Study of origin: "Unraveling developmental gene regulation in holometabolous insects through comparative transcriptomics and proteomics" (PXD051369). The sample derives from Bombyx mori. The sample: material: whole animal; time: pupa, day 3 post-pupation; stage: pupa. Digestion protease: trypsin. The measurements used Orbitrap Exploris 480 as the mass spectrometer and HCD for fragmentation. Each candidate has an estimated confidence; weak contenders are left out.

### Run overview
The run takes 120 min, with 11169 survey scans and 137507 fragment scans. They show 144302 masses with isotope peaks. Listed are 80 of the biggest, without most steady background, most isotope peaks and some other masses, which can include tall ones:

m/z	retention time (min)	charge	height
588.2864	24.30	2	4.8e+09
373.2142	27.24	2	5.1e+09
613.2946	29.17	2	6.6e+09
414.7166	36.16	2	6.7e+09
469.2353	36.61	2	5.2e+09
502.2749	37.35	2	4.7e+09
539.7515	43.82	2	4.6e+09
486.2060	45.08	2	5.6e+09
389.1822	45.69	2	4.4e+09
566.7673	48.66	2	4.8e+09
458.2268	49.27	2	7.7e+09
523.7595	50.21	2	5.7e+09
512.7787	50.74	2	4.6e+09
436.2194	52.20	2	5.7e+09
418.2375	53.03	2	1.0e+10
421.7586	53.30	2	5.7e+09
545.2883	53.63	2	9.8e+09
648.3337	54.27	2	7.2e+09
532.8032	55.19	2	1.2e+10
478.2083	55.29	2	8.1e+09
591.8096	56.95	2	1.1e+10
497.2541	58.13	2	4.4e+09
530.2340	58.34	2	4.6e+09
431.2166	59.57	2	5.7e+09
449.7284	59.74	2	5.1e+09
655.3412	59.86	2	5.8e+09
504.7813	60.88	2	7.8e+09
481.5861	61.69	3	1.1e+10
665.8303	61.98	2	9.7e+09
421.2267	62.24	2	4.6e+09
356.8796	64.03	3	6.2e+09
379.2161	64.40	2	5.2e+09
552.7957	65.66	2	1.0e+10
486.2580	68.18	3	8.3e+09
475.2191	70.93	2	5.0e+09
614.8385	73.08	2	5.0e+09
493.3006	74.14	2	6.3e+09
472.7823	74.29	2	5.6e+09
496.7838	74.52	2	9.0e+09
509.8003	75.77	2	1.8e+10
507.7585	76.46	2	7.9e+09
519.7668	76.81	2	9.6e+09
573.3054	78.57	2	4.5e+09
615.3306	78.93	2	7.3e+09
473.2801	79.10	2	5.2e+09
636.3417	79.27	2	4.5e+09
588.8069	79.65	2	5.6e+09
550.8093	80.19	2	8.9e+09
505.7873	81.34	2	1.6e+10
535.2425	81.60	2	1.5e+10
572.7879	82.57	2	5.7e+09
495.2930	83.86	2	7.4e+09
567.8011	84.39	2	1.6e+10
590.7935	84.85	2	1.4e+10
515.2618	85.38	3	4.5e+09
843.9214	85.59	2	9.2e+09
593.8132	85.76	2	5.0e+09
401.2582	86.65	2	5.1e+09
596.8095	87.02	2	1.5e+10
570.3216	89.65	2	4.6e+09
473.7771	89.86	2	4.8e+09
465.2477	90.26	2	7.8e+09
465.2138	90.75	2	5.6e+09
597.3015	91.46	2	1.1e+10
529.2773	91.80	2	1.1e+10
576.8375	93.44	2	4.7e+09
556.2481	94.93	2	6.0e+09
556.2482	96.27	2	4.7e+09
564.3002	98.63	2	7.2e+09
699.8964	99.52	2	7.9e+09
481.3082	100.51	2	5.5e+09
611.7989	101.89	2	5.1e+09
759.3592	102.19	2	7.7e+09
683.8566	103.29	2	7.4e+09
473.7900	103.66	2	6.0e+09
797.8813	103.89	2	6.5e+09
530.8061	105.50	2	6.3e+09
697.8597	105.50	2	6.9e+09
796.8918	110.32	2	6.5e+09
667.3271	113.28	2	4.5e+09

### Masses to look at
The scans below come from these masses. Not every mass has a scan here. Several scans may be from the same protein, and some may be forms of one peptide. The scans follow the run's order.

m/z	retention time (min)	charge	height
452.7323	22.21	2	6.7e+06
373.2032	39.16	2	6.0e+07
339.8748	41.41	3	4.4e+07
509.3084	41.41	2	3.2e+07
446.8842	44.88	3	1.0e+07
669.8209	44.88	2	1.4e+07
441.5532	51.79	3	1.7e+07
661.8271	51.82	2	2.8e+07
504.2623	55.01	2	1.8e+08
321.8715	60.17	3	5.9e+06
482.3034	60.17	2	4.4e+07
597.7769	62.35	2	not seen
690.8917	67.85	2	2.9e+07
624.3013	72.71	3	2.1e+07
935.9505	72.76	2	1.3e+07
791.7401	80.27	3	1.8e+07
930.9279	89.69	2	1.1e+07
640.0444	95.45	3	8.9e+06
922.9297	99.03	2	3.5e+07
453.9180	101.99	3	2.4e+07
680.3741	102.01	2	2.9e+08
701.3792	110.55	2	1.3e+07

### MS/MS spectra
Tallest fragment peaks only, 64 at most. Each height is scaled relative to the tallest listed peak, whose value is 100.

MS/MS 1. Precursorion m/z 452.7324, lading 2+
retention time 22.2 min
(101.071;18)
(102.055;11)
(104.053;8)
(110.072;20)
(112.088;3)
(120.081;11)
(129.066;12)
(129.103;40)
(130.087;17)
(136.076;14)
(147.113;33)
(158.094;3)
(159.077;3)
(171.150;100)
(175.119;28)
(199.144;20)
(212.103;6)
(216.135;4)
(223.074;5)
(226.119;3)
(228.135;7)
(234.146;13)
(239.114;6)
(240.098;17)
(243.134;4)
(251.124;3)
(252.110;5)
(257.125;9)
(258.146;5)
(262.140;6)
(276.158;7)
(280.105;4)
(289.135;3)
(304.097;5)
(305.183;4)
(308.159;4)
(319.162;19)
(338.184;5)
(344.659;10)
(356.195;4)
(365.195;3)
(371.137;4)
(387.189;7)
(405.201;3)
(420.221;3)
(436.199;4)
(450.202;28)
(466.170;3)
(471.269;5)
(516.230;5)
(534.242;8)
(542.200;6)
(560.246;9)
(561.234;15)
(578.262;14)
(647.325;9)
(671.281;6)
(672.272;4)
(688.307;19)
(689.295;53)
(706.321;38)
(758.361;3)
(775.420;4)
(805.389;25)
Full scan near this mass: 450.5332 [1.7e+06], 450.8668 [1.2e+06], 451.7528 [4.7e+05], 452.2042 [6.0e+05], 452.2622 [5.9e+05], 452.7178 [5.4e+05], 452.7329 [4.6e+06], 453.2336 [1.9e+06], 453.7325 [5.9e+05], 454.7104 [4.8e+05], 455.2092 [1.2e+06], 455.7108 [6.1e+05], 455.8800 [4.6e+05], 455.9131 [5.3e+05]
Proposed sequence: VVQQMGDK (confidence 99%)
Fragment ions:
171.150 → a2
689.295 → y6-NH3
129.103 → y1-H2O
706.321 → y6
147.113 → y1
450.202 → y4
805.389 → y7
199.144 → b2
319.162 → y3
688.307 → y6-H2O
101.071 → immonium Q
130.087 → y1-NH3
561.234 → y5-NH3
578.262 → y5
344.659 → y6-H2O^2
257.125 → int. QQ
560.246 → y5-H2O
104.053 → immonium M
228.135 → int. VQ
262.140 → y2
304.097 → int. MGD
356.195 → int. VQQ

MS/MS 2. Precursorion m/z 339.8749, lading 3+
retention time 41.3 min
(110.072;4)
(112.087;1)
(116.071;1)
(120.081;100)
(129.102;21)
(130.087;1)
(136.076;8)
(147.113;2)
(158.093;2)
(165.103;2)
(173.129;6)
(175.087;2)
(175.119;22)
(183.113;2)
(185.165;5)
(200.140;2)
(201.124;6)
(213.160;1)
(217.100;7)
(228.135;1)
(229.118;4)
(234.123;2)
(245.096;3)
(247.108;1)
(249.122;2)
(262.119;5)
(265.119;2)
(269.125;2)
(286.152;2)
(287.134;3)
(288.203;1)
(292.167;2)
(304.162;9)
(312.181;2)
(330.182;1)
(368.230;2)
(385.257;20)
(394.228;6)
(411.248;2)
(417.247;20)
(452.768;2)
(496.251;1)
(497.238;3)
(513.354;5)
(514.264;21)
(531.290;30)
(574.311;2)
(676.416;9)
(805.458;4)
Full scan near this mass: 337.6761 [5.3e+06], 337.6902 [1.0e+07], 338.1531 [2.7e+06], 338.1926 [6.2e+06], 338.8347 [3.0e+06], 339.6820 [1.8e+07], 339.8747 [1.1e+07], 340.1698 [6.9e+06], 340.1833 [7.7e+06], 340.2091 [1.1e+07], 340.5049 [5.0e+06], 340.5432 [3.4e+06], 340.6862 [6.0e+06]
Proposed sequence: IVEYKPIR (confidence 99%)
Fragment ions:
175.119 → y1
385.257 → y3
676.416 → y5
136.076 → immonium Y
394.228 → y6-H2O^2
185.165 → a2
513.354 → y4
805.458 → y6
452.768 → y7^2
158.093 → y1-NH3
368.230 → y3-NH3
112.087 → immonium R-NH3
288.203 → y2
213.160 → b2

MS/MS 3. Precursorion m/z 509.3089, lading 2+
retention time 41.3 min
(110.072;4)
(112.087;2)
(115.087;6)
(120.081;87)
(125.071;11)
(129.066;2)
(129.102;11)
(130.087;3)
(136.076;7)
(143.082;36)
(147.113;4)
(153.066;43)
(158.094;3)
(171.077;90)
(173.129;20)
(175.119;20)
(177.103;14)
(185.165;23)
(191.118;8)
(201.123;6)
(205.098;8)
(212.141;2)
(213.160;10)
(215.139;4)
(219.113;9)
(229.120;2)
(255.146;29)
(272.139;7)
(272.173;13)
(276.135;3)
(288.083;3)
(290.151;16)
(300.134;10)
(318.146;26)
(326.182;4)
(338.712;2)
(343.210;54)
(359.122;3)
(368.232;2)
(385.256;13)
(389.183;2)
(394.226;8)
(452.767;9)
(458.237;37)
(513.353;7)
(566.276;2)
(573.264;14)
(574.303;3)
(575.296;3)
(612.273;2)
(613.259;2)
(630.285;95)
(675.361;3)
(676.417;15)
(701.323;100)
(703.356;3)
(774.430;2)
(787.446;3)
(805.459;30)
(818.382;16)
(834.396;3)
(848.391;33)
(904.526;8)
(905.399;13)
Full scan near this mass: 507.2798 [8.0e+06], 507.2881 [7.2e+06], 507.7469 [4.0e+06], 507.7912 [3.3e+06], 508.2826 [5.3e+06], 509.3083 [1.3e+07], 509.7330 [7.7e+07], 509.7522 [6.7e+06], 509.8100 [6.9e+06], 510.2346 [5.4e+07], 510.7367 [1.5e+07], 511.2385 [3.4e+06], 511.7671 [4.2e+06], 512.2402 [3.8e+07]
The same neutral mass as scan 2, in a different charge state and at about the same time. Recurring here: scan 2's b2, y1, y3, y4, y5, y6 and y7^2.
Proposed sequence: IVEYKPIR (confidence 98%)
Fragment ions:
805.459 → y6
185.165 → a2
175.119 → y1
676.417 → y5
385.256 → y3
213.160 → b2
452.767 → y7^2
394.226 → y6-H2O^2
904.526 → y7
136.076 → immonium Y
513.353 → y4
158.094 → y1-NH3
787.446 → y6-H2O
112.087 → immonium R-NH3
338.712 → y5^2
368.232 → y3-NH3

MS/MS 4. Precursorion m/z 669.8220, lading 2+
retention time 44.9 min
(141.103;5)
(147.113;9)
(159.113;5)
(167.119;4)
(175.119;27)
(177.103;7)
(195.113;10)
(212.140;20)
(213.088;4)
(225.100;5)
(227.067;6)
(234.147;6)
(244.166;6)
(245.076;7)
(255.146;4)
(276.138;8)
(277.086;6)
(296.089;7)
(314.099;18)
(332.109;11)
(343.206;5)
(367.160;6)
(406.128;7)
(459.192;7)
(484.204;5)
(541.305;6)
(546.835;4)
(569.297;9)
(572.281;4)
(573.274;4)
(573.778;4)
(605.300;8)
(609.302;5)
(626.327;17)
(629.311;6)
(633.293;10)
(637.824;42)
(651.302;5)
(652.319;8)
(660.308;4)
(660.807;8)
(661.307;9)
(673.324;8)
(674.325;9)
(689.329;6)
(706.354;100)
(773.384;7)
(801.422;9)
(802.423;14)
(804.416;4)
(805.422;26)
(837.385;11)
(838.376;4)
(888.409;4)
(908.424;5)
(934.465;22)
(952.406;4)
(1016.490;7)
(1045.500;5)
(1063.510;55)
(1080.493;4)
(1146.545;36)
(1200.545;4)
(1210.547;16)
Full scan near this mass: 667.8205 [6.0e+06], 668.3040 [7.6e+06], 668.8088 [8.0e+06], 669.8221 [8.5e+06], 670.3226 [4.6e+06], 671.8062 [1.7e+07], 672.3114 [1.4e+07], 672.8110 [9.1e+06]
Proposed sequence: KM(ox)EEVPSAFER (confidence 99%)
Fragment ions:
706.354 → y6
1063.510 → y9
637.824 → prec-CH4SO^2
1146.545 → y10-CH4SO
175.119 → y1
805.422 → y7
934.465 → y8
212.140 → b2-CH4SO
1210.547 → y10
633.293 → b5
661.307 → prec-NH3^2
569.297 → b5-CH4SO
276.138 → b2
605.300 → a5
406.128 → int. M(ox)EE
689.329 → y6-NH3
277.086 → int. M(ox)E
1045.500 → y9-H2O
609.302 → y5
888.409 → b8

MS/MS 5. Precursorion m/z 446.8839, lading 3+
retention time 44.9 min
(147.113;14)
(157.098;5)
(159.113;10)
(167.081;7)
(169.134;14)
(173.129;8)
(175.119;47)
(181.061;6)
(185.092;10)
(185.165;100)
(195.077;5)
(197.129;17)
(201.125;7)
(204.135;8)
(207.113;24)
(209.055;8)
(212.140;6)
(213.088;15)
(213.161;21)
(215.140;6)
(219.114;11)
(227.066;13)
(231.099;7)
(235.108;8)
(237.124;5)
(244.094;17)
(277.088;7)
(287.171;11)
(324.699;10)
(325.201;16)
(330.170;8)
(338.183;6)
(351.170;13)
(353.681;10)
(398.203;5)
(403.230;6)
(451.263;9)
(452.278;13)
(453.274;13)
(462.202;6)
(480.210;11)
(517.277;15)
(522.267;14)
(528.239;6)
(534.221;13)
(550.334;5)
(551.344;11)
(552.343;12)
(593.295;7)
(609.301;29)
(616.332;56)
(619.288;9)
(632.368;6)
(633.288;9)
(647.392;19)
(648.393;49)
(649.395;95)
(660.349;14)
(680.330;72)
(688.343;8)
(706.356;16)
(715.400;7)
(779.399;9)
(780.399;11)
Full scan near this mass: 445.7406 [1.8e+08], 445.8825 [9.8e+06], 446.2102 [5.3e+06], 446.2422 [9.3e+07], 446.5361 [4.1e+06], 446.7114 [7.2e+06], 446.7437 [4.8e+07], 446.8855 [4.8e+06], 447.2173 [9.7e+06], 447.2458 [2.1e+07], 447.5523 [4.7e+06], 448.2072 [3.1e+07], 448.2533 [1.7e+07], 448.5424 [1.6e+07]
The same neutral mass as scan 4, in a different charge state and at about the same time. Shared peaks include that scan's b5, y1, y5 and y6.
Proposed sequence: KM(ox)EEVPSAFER (confidence 90%)
Fragment ions:
175.119 → y1
609.301 → y5
706.356 → y6
522.267 → y4
534.221 → b4
353.681 → y6^2
633.288 → b5
688.343 → y6-H2O
212.140 → b2-CH4SO
Likely co-fragmented peptide: LVSLEM(ox)GK [z=2] - y1 147.113, y2 204.135, b2 213.161, y3 351.170, y5 593.295, y6 680.330, y7 779.399

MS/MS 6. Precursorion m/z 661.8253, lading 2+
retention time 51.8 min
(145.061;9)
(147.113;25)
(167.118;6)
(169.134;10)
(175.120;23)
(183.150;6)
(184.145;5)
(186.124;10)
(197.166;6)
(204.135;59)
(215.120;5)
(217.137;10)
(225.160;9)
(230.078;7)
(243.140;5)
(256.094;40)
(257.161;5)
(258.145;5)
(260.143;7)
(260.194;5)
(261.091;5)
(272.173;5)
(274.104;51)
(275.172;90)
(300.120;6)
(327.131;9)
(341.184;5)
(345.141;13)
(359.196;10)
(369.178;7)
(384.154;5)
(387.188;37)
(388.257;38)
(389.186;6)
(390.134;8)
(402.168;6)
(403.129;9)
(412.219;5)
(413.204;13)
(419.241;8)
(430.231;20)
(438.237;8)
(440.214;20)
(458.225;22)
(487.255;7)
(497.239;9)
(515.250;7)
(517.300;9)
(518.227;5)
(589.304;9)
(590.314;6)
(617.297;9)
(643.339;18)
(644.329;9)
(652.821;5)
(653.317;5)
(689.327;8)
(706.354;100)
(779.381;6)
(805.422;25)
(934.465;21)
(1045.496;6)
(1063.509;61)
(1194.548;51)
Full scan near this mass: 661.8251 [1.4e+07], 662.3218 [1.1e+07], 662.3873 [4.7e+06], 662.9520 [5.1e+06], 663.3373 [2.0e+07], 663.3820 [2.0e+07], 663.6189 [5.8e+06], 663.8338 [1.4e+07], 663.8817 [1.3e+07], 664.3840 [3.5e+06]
Against scan 4, this peptide measures about 15.99 Da lighter. Shared peaks include scan 4's y1, y6, y7, y8 and y9. Shifted by that mass: scan 4's b2 to 260.143, b5 to 617.297, y10 to 1194.548.
Proposed sequence: KMEEVPSAFER (confidence 99%)
Fragment ions:
706.354 → y6
1063.509 → y9
1194.548 → y10
805.422 → y7
175.120 → y1
934.465 → y8
413.204 → int. EVPS
617.297 → b5
589.304 → a5
689.327 → y6-NH3
390.134 → int. MEE
260.143 → b2
1045.496 → y9-H2O
389.186 → b3
653.317 → prec-NH3^2
652.821 → prec-H2O^2
518.227 → b4

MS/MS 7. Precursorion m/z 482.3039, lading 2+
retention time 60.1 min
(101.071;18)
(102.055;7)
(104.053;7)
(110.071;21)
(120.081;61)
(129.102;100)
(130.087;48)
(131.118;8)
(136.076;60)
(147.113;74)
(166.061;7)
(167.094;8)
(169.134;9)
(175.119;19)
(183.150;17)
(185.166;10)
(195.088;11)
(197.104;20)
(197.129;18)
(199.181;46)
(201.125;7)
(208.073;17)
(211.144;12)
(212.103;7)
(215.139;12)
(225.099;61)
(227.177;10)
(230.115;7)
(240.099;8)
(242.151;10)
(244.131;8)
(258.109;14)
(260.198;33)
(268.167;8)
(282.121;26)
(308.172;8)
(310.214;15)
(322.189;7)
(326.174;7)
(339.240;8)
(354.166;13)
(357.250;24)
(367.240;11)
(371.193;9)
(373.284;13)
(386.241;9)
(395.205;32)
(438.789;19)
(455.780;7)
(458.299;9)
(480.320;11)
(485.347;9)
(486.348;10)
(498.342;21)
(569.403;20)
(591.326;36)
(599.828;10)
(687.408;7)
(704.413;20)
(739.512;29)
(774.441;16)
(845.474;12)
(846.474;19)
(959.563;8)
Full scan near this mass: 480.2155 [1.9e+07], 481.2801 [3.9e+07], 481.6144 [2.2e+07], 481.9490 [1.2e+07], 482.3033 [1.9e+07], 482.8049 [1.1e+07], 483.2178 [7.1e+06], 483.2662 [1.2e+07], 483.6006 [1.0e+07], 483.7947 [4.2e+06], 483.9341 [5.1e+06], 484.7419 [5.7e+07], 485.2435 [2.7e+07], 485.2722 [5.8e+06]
Proposed sequence: SHGLPVILK (confidence 99%)
Fragment ions:
129.102 → y1-H2O
147.113 → y1
225.099 → b2
130.087 → y1-NH3
591.326 → b6
260.198 → y2
395.205 → b4
739.512 → y7
282.121 → b3
110.071 → immonium H
569.403 → y5
704.413 → b7
197.104 → a2
438.789 → y8^2
310.214 → int. LPV
373.284 → y3
268.167 → int. GLP
308.172 → int. HGL
Likely co-fragmented peptide: LLQELASSDKPLK [z=3] - b2 227.177, y3 357.250, y4 485.347, y6 687.408, y7 774.441, y8 845.474

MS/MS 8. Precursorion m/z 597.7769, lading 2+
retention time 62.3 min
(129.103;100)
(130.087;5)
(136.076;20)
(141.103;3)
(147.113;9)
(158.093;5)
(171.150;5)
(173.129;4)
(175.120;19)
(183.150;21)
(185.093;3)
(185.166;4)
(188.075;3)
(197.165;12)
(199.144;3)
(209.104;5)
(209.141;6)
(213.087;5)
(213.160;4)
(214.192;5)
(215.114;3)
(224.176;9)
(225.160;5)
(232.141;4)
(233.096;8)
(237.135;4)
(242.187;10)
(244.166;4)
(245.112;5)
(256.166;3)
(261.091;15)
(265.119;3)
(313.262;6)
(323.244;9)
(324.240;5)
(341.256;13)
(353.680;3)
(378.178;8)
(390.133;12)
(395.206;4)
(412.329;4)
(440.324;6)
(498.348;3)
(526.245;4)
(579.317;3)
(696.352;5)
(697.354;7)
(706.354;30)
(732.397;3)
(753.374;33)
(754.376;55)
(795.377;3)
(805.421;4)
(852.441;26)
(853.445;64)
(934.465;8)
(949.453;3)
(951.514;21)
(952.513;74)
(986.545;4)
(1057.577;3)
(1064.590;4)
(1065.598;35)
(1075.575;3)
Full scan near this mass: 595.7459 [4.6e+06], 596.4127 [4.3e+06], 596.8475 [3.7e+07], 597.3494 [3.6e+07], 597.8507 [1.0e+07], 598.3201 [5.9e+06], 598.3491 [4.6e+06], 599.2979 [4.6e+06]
Relative to scan 6, the neutral mass is about 128.10 Da lighter. Shared peaks include scan 6's y1, y6, y7 and y8. Moved by the same mass: scan 6's b3 to 261.091 (b2 here), b4 to 390.133 (b3 here).
Proposed sequence: MEEVPSAFER (confidence 90%)
Fragment ions:
706.354 → y6
175.120 → y1
261.091 → b2
390.133 → b3
934.465 → y8
233.096 → a2
158.093 → y1-NH3
805.421 → y7
353.680 → y6^2
Likely co-fragmented peptide: KLVVGVAMYGR [z=2] - y2 232.141, b2 242.187, b3 341.256, y3 395.206, b4 440.324, y4 526.245, y6 696.352, y7 753.374, y8 852.441, y9 951.514, y10 1064.590

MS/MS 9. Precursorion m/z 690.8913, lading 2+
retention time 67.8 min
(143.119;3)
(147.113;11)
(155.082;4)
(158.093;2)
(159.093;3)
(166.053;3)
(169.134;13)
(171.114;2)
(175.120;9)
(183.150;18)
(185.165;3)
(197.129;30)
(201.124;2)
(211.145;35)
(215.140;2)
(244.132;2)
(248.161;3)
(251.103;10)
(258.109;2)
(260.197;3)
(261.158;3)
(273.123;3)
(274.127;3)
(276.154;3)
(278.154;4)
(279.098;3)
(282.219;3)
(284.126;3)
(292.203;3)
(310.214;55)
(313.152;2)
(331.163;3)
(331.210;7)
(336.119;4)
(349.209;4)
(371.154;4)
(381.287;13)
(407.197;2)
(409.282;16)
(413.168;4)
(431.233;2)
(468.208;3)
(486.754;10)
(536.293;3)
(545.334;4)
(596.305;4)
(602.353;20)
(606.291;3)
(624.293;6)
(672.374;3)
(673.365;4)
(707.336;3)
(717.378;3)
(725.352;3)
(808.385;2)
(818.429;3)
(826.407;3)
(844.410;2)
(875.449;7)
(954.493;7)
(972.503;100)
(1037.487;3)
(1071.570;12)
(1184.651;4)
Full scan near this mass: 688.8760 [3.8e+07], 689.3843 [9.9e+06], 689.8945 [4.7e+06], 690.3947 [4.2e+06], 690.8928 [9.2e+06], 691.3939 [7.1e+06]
Proposed sequence: VPIVPGTDGPVTTK (confidence 99%)
Fragment ions:
972.503 → y10
310.214 → b3
211.145 → int. PI
197.129 → b2
602.353 → y6
183.150 → int. PI-CO
409.282 → b4
169.134 → a2
381.287 → a4
1071.570 → y11
147.113 → y1
486.754 → y10^2
875.449 → y9
954.493 → y10-H2O
1184.651 → y12
155.082 → int. PG
349.209 → y3
545.334 → y5
536.293 → y11^2
292.203 → b3-H2O
717.378 → y7
818.429 → y8
248.161 → y2
282.219 → a3
201.124 → int. VT

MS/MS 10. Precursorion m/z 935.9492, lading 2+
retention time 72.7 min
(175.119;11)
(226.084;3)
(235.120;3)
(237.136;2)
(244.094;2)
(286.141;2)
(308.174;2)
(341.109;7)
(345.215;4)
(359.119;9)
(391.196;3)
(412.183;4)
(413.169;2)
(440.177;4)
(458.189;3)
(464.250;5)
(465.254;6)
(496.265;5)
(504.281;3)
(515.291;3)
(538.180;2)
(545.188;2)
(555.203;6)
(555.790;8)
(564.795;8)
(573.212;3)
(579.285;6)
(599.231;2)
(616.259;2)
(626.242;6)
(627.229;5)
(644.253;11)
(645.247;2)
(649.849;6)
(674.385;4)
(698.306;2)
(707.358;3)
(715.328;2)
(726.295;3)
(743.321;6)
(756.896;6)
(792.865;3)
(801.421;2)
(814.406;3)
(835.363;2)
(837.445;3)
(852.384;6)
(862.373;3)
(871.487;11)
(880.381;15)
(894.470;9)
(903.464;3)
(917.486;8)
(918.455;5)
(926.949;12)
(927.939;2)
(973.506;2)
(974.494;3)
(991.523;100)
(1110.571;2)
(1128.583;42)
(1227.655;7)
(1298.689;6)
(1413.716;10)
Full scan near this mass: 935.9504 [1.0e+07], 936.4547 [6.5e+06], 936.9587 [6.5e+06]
Proposed sequence: ENDVDAVHPGYGLLSER (confidence 99%)
Fragment ions:
991.523 → y9
1128.583 → y10
880.381 → b8
926.949 → prec-H2O^2
644.253 → b6
175.119 → y1
1413.716 → y13
894.470 → y8
359.119 → b3
564.795 → y10^2
555.790 → y10-H2O^2
1227.655 → y11
341.109 → b3-H2O
852.384 → a8
649.849 → y12^2
756.896 → y14^2
1298.689 → y12
555.203 → b5-H2O
743.321 → b7
626.242 → b6-H2O
627.229 → b6-NH3
496.265 → y9^2
674.385 → y6
440.177 → b4-H2O
862.373 → b8-H2O
707.358 → y13^2
974.494 → y9-NH3
726.295 → b7-NH3
458.189 → b4
235.120 → int. HP
573.212 → b5
391.196 → y3
837.445 → y7
814.406 → y15^2
226.084 → b2-H2O
504.281 → y4
715.328 → a7
1110.571 → y10-H2O
308.174 → int. AVH
237.136 → int. VH
616.259 → a6
286.141 → int. VDA
244.094 → b2
973.506 → y9-H2O

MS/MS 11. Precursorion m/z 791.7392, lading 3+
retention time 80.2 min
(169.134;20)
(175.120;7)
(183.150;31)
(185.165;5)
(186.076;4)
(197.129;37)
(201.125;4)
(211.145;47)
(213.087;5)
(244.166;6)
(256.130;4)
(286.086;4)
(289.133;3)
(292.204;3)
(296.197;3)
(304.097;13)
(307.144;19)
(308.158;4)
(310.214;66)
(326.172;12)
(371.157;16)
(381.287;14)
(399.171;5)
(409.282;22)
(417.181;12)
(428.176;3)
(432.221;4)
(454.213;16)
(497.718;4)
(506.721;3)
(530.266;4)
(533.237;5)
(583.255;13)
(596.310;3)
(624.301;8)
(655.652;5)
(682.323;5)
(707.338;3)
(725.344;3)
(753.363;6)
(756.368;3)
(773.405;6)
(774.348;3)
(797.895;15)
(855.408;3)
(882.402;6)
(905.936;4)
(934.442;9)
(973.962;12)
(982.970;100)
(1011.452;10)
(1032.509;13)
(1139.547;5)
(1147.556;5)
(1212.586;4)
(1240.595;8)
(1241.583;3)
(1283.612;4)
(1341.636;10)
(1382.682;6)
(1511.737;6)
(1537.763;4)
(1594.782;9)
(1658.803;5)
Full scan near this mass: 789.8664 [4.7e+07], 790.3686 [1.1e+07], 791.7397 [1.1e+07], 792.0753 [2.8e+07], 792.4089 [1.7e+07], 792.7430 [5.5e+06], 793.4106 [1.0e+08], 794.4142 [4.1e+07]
Compared with scan 9, this peptide measures about 992.43 Da heavier. Shared peaks include scan 9's b2, b3 and b4. Moved by the same mass: scan 9's y1 to 1139.547 (y9 here), y2 to 1240.595 (y10 here), y3 to 1341.636 (y11 here), y5 to 1537.763 (y13 here), y6 to 1594.782 (y14 here).
Proposed sequence: VPIVPGTDGPVTTKEEAVEFC(cam)K (confidence 99%)
Fragment ions:
982.970 → y18^2
310.214 → b3
211.145 → int. PI
197.129 → b2
183.150 → int. PI-CO
409.282 → b4
169.134 → a2
307.144 → y2
371.157 → int. PGTD
454.213 → y3
797.895 → y14^2
381.287 → a4
1032.509 → y19^2
583.255 → y4
973.962 → y18-H2O^2
1341.636 → y11
1011.452 → y8
934.442 → y17^2
1594.782 → y14
1240.595 → y10
753.363 → y6
882.402 → y7
682.323 → y5
1139.547 → y9
497.718 → y8-NH3^2
201.125 → int. VT
256.130 → int. PGT
905.936 → y16^2
1537.763 → y13
289.133 → y2-H2O
855.408 → y15^2
428.176 → int. PGTDG
292.204 → b3-H2O

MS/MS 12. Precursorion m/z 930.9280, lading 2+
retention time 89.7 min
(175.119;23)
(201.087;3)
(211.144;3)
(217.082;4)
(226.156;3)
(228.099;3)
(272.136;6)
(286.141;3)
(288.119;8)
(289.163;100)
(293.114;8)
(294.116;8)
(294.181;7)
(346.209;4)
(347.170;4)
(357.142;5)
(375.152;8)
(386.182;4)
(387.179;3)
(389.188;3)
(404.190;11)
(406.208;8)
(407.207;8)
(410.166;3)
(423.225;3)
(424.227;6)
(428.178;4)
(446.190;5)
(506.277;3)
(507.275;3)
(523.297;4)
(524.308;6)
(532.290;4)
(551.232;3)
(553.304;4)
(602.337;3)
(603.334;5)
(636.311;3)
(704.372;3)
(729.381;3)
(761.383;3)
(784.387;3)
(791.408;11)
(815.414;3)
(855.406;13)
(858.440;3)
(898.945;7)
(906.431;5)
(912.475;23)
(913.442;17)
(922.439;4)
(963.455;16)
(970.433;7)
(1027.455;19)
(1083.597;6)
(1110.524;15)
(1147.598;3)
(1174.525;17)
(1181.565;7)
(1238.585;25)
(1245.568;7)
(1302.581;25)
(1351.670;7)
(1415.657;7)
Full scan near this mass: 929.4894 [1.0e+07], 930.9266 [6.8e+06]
Proposed sequence: ASSEALGAFGN(deam)GSM(ox)FIER (confidence 99%)
Fragment ions:
1302.581 → y12
1238.585 → y12-CH4SO
175.119 → y1
1027.455 → y9
1174.525 → y10
963.455 → y9-CH4SO
1110.524 → y10-CH4SO
855.406 → y7
791.408 → y7-CH4SO
288.119 → int. SEA
375.152 → b4
1351.670 → y13-CH4SO
1245.568 → y11
1181.565 → y11-CH4SO
970.433 → y8
1415.657 → y13
446.190 → b5
357.142 → b4-H2O
906.431 → y8-CH4SO
428.178 → b5-H2O
228.099 → b3-H2O

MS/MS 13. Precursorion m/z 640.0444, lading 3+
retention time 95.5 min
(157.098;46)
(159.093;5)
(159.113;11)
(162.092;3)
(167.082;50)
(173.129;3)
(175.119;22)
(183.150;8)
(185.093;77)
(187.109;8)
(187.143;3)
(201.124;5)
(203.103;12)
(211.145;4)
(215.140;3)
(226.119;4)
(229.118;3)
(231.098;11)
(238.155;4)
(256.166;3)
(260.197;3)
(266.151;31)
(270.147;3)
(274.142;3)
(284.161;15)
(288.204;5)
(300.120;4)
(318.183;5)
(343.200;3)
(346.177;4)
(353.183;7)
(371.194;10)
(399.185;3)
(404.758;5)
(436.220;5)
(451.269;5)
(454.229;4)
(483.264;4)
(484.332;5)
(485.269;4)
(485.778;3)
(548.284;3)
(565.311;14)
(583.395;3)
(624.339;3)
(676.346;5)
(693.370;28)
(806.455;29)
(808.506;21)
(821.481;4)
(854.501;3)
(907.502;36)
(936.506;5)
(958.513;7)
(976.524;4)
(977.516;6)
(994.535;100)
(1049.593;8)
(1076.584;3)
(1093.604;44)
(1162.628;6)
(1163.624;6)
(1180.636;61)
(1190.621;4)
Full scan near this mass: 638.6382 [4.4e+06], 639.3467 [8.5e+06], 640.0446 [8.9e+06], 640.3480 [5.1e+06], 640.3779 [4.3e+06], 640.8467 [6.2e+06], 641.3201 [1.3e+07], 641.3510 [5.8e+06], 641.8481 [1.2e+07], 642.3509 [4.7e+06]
Proposed sequence: IPPSDVKPYIPQVPLVR (confidence 45%); alternatively anything else (confidence 55%)
Fragment ions:
1093.604 → b10-NH3
175.119 → y1
808.506 → y7
183.150 → a2
404.758 → y7^2
484.332 → y4
211.145 → b2
854.501 → y15^2
583.395 → y5

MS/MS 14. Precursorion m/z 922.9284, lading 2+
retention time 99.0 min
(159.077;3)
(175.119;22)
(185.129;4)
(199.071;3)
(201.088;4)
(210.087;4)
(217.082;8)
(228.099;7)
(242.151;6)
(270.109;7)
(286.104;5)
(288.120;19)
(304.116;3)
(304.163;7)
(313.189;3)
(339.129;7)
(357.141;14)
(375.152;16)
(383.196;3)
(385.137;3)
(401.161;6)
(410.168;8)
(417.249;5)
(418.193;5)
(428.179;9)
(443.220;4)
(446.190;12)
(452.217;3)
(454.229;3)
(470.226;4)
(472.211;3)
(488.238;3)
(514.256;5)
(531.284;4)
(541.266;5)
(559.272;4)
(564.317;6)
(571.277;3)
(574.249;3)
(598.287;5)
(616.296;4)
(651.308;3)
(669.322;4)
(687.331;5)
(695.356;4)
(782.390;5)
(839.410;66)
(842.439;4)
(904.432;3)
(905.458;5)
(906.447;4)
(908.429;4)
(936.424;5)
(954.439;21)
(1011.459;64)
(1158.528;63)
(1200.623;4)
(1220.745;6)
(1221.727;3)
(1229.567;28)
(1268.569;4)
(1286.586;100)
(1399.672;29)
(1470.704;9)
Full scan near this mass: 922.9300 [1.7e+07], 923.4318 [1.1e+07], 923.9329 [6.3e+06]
Relative to scan 12, this peptide measures about 16.00 Da lighter. Shared peaks include that scan's b4, b5 and y1. Moved by the same mass: scan 12's y7 to 839.410, y8 to 954.439, y9 to 1011.459, y10 to 1158.528, y11 to 1229.567.
Proposed sequence: ASSEALGAFGN(deam)GSMFIER (confidence 98%)
Fragment ions:
1286.586 → y12
839.410 → y7
1011.459 → y9
1158.528 → y10
1399.672 → y13
1229.567 → y11
175.119 → y1
954.439 → y8
288.120 → int. SEA
375.152 → b4
357.141 → b4-H2O
446.190 → b5
428.179 → b5-H2O
1470.704 → y14
217.082 → int. SE
228.099 → b3-H2O
304.163 → y2
270.109 → int. SEA-H2O
564.317 → y4
242.151 → int. ALG
418.193 → a5
598.287 → b7-H2O
286.104 → int. SSE-H2O
782.390 → y6
417.249 → y3
541.266 → b6-H2O
687.331 → b8
936.424 → y8-H2O
669.322 → b8-H2O
201.088 → int. EA
616.296 → b7
185.129 → int. AL
695.356 → y5
559.272 → b6
1268.569 → y12-H2O
313.189 → int. ALGA
304.116 → int. SSE
159.077 → b2
199.071 → int. SE-H2O

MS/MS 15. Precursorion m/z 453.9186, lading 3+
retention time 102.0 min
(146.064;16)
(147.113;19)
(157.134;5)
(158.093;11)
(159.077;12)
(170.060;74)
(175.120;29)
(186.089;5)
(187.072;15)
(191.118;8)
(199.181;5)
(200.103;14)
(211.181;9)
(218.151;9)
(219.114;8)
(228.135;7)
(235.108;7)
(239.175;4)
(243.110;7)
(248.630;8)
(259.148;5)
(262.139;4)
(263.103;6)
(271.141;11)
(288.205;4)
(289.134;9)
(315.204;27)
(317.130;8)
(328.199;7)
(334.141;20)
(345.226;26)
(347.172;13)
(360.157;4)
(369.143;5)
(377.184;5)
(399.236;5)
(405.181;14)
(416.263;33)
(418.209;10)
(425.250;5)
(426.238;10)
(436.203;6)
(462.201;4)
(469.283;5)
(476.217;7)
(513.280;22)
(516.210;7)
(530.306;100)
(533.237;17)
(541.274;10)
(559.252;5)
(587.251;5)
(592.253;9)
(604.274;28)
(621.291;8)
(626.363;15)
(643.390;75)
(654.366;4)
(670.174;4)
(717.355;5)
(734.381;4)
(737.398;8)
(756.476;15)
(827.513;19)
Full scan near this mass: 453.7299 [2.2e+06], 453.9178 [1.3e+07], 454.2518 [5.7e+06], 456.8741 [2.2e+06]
Proposed sequence: ADFAQAIINAGLR (confidence 99%)
Fragment ions:
530.306 → y5
643.390 → y6
416.263 → y4
175.120 → y1
604.274 → b6
345.226 → y3
513.280 → y5-NH3
334.141 → b3
827.513 → y8
533.237 → b5
187.072 → b2
756.476 → y7
626.363 → y6-NH3
200.103 → int. AQ
405.181 → b4
347.172 → int. FAQ
159.077 → a2
158.093 → y1-NH3
271.141 → int. AQA
418.209 → int. FAQA
219.114 → int. FA
191.118 → int. FA-CO
516.210 → b5-NH3
328.199 → y3-NH3
235.108 → int. DF-CO
228.135 → int. IN
243.110 → int. NAG
263.103 → int. DF
399.236 → y4-NH3
186.089 → int. NA
717.355 → b7
377.184 → a4
587.251 → b6-NH3
288.205 → y2
462.201 → int. DFAQ

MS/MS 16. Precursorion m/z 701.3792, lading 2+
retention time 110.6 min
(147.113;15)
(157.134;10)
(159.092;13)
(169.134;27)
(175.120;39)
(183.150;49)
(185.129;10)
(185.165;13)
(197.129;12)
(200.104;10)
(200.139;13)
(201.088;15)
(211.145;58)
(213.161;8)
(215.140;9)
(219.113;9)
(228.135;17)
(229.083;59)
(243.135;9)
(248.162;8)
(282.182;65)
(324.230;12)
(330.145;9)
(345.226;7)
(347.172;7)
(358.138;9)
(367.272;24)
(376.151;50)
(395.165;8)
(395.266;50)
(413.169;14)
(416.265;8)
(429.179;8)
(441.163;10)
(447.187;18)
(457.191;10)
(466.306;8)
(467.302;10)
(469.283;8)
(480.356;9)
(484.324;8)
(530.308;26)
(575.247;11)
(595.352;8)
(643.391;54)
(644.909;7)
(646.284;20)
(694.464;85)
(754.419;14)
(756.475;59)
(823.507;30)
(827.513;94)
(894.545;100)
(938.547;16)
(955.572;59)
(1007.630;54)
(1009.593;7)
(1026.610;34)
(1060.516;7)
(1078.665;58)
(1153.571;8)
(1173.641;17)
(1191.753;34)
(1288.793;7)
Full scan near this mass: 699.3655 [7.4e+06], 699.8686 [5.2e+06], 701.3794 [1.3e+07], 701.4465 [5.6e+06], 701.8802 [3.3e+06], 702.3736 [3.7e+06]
Relative to scan 15, this peptide measures about 42.01 Da heavier. The peaks in common include scan 15's y1, y3, y4, y5, y6, y7 and y8. Moved by the same mass: that scan's b2 to 229.083, b3 to 376.151, b4 to 447.187, b5 to 575.247, b6 to 646.284.
Proposed sequence: (ac)-ADFAQAIINAGLR (confidence 85%); alternatively anything else (confidence 15%)
Fragment ions:
827.513 → y8
756.475 → y7
955.572 → y9
229.083 → b2
643.391 → y6
376.151 → b3
175.120 → y1
1026.610 → y10
530.308 → y5
646.284 → b6
447.187 → b4
938.547 → y9-NH3
201.088 → a2
575.247 → b5
358.138 → b3-H2O
429.179 → b4-H2O
416.265 → y4
345.226 → y3
347.172 → int. FAQ

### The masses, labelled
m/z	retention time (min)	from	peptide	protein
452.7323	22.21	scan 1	VVQQMGDK	Pyruvate carboxylase (A0A8R1WHX8)
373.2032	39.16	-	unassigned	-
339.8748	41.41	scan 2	IVEYKPIR	Pyruvate carboxylase (A0A8R1WHX8)
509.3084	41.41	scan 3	IVEYKPIR	Pyruvate carboxylase (A0A8R1WHX8)
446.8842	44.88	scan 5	KM(ox)EEVPSAFER	Pyruvate carboxylase (A0A8R1WHX8)
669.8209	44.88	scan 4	KM(ox)EEVPSAFER	Pyruvate carboxylase (A0A8R1WHX8)
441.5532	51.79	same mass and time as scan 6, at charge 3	KMEEVPSAFER	Pyruvate carboxylase (A0A8R1WHX8)
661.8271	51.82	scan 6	KMEEVPSAFER	Pyruvate carboxylase (A0A8R1WHX8)
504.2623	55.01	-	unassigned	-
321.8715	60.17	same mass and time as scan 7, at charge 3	SHGLPVILK	Pyruvate carboxylase (A0A8R1WHX8)
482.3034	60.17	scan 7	SHGLPVILK	Pyruvate carboxylase (A0A8R1WHX8)
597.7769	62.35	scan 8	MEEVPSAFER	Pyruvate carboxylase (A0A8R1WHX8)
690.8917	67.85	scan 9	VPIVPGTDGPVTTK	Pyruvate carboxylase (A0A8R1WHX8)
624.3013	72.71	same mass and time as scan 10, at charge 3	ENDVDAVHPGYGLLSER	Pyruvate carboxylase (A0A8R1WHX8)
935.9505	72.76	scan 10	ENDVDAVHPGYGLLSER	Pyruvate carboxylase (A0A8R1WHX8)
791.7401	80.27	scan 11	VPIVPGTDGPVTTKEEAVEFC(cam)K	Pyruvate carboxylase (A0A8R1WHX8)
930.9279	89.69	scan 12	ASSEALGAFGN(deam)GSM(ox)FIER	Pyruvate carboxylase (A0A8R1WHX8)
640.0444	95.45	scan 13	IPPSDVKPYIPQVPLVR (only a guess)	a variant or close relative of Pyruvate carboxylase (A0A8R1WHX8), if the peptide is right
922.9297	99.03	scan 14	ASSEALGAFGN(deam)GSMFIER	Pyruvate carboxylase (A0A8R1WHX8)
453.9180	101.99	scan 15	ADFAQAIINAGLR	Pyruvate carboxylase (A0A8R1WHX8)
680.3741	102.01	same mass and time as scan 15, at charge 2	ADFAQAIINAGLR	Pyruvate carboxylase (A0A8R1WHX8)
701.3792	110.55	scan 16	(ac)-ADFAQAIINAGLR	Pyruvate carboxylase (A0A8R1WHX8)

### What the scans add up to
- Scans 1, 2, 3, 4, 5, 6, 7, 8, 9, 10, 11, 12, 14, 15 and 16: 10 peptides of Pyruvate carboxylase (A0A8R1WHX8). These scans cover residues 34-41, 111-140, 148-155, 167-197 and 212-240 of its 1199 residues. Scan 13 may belong here too.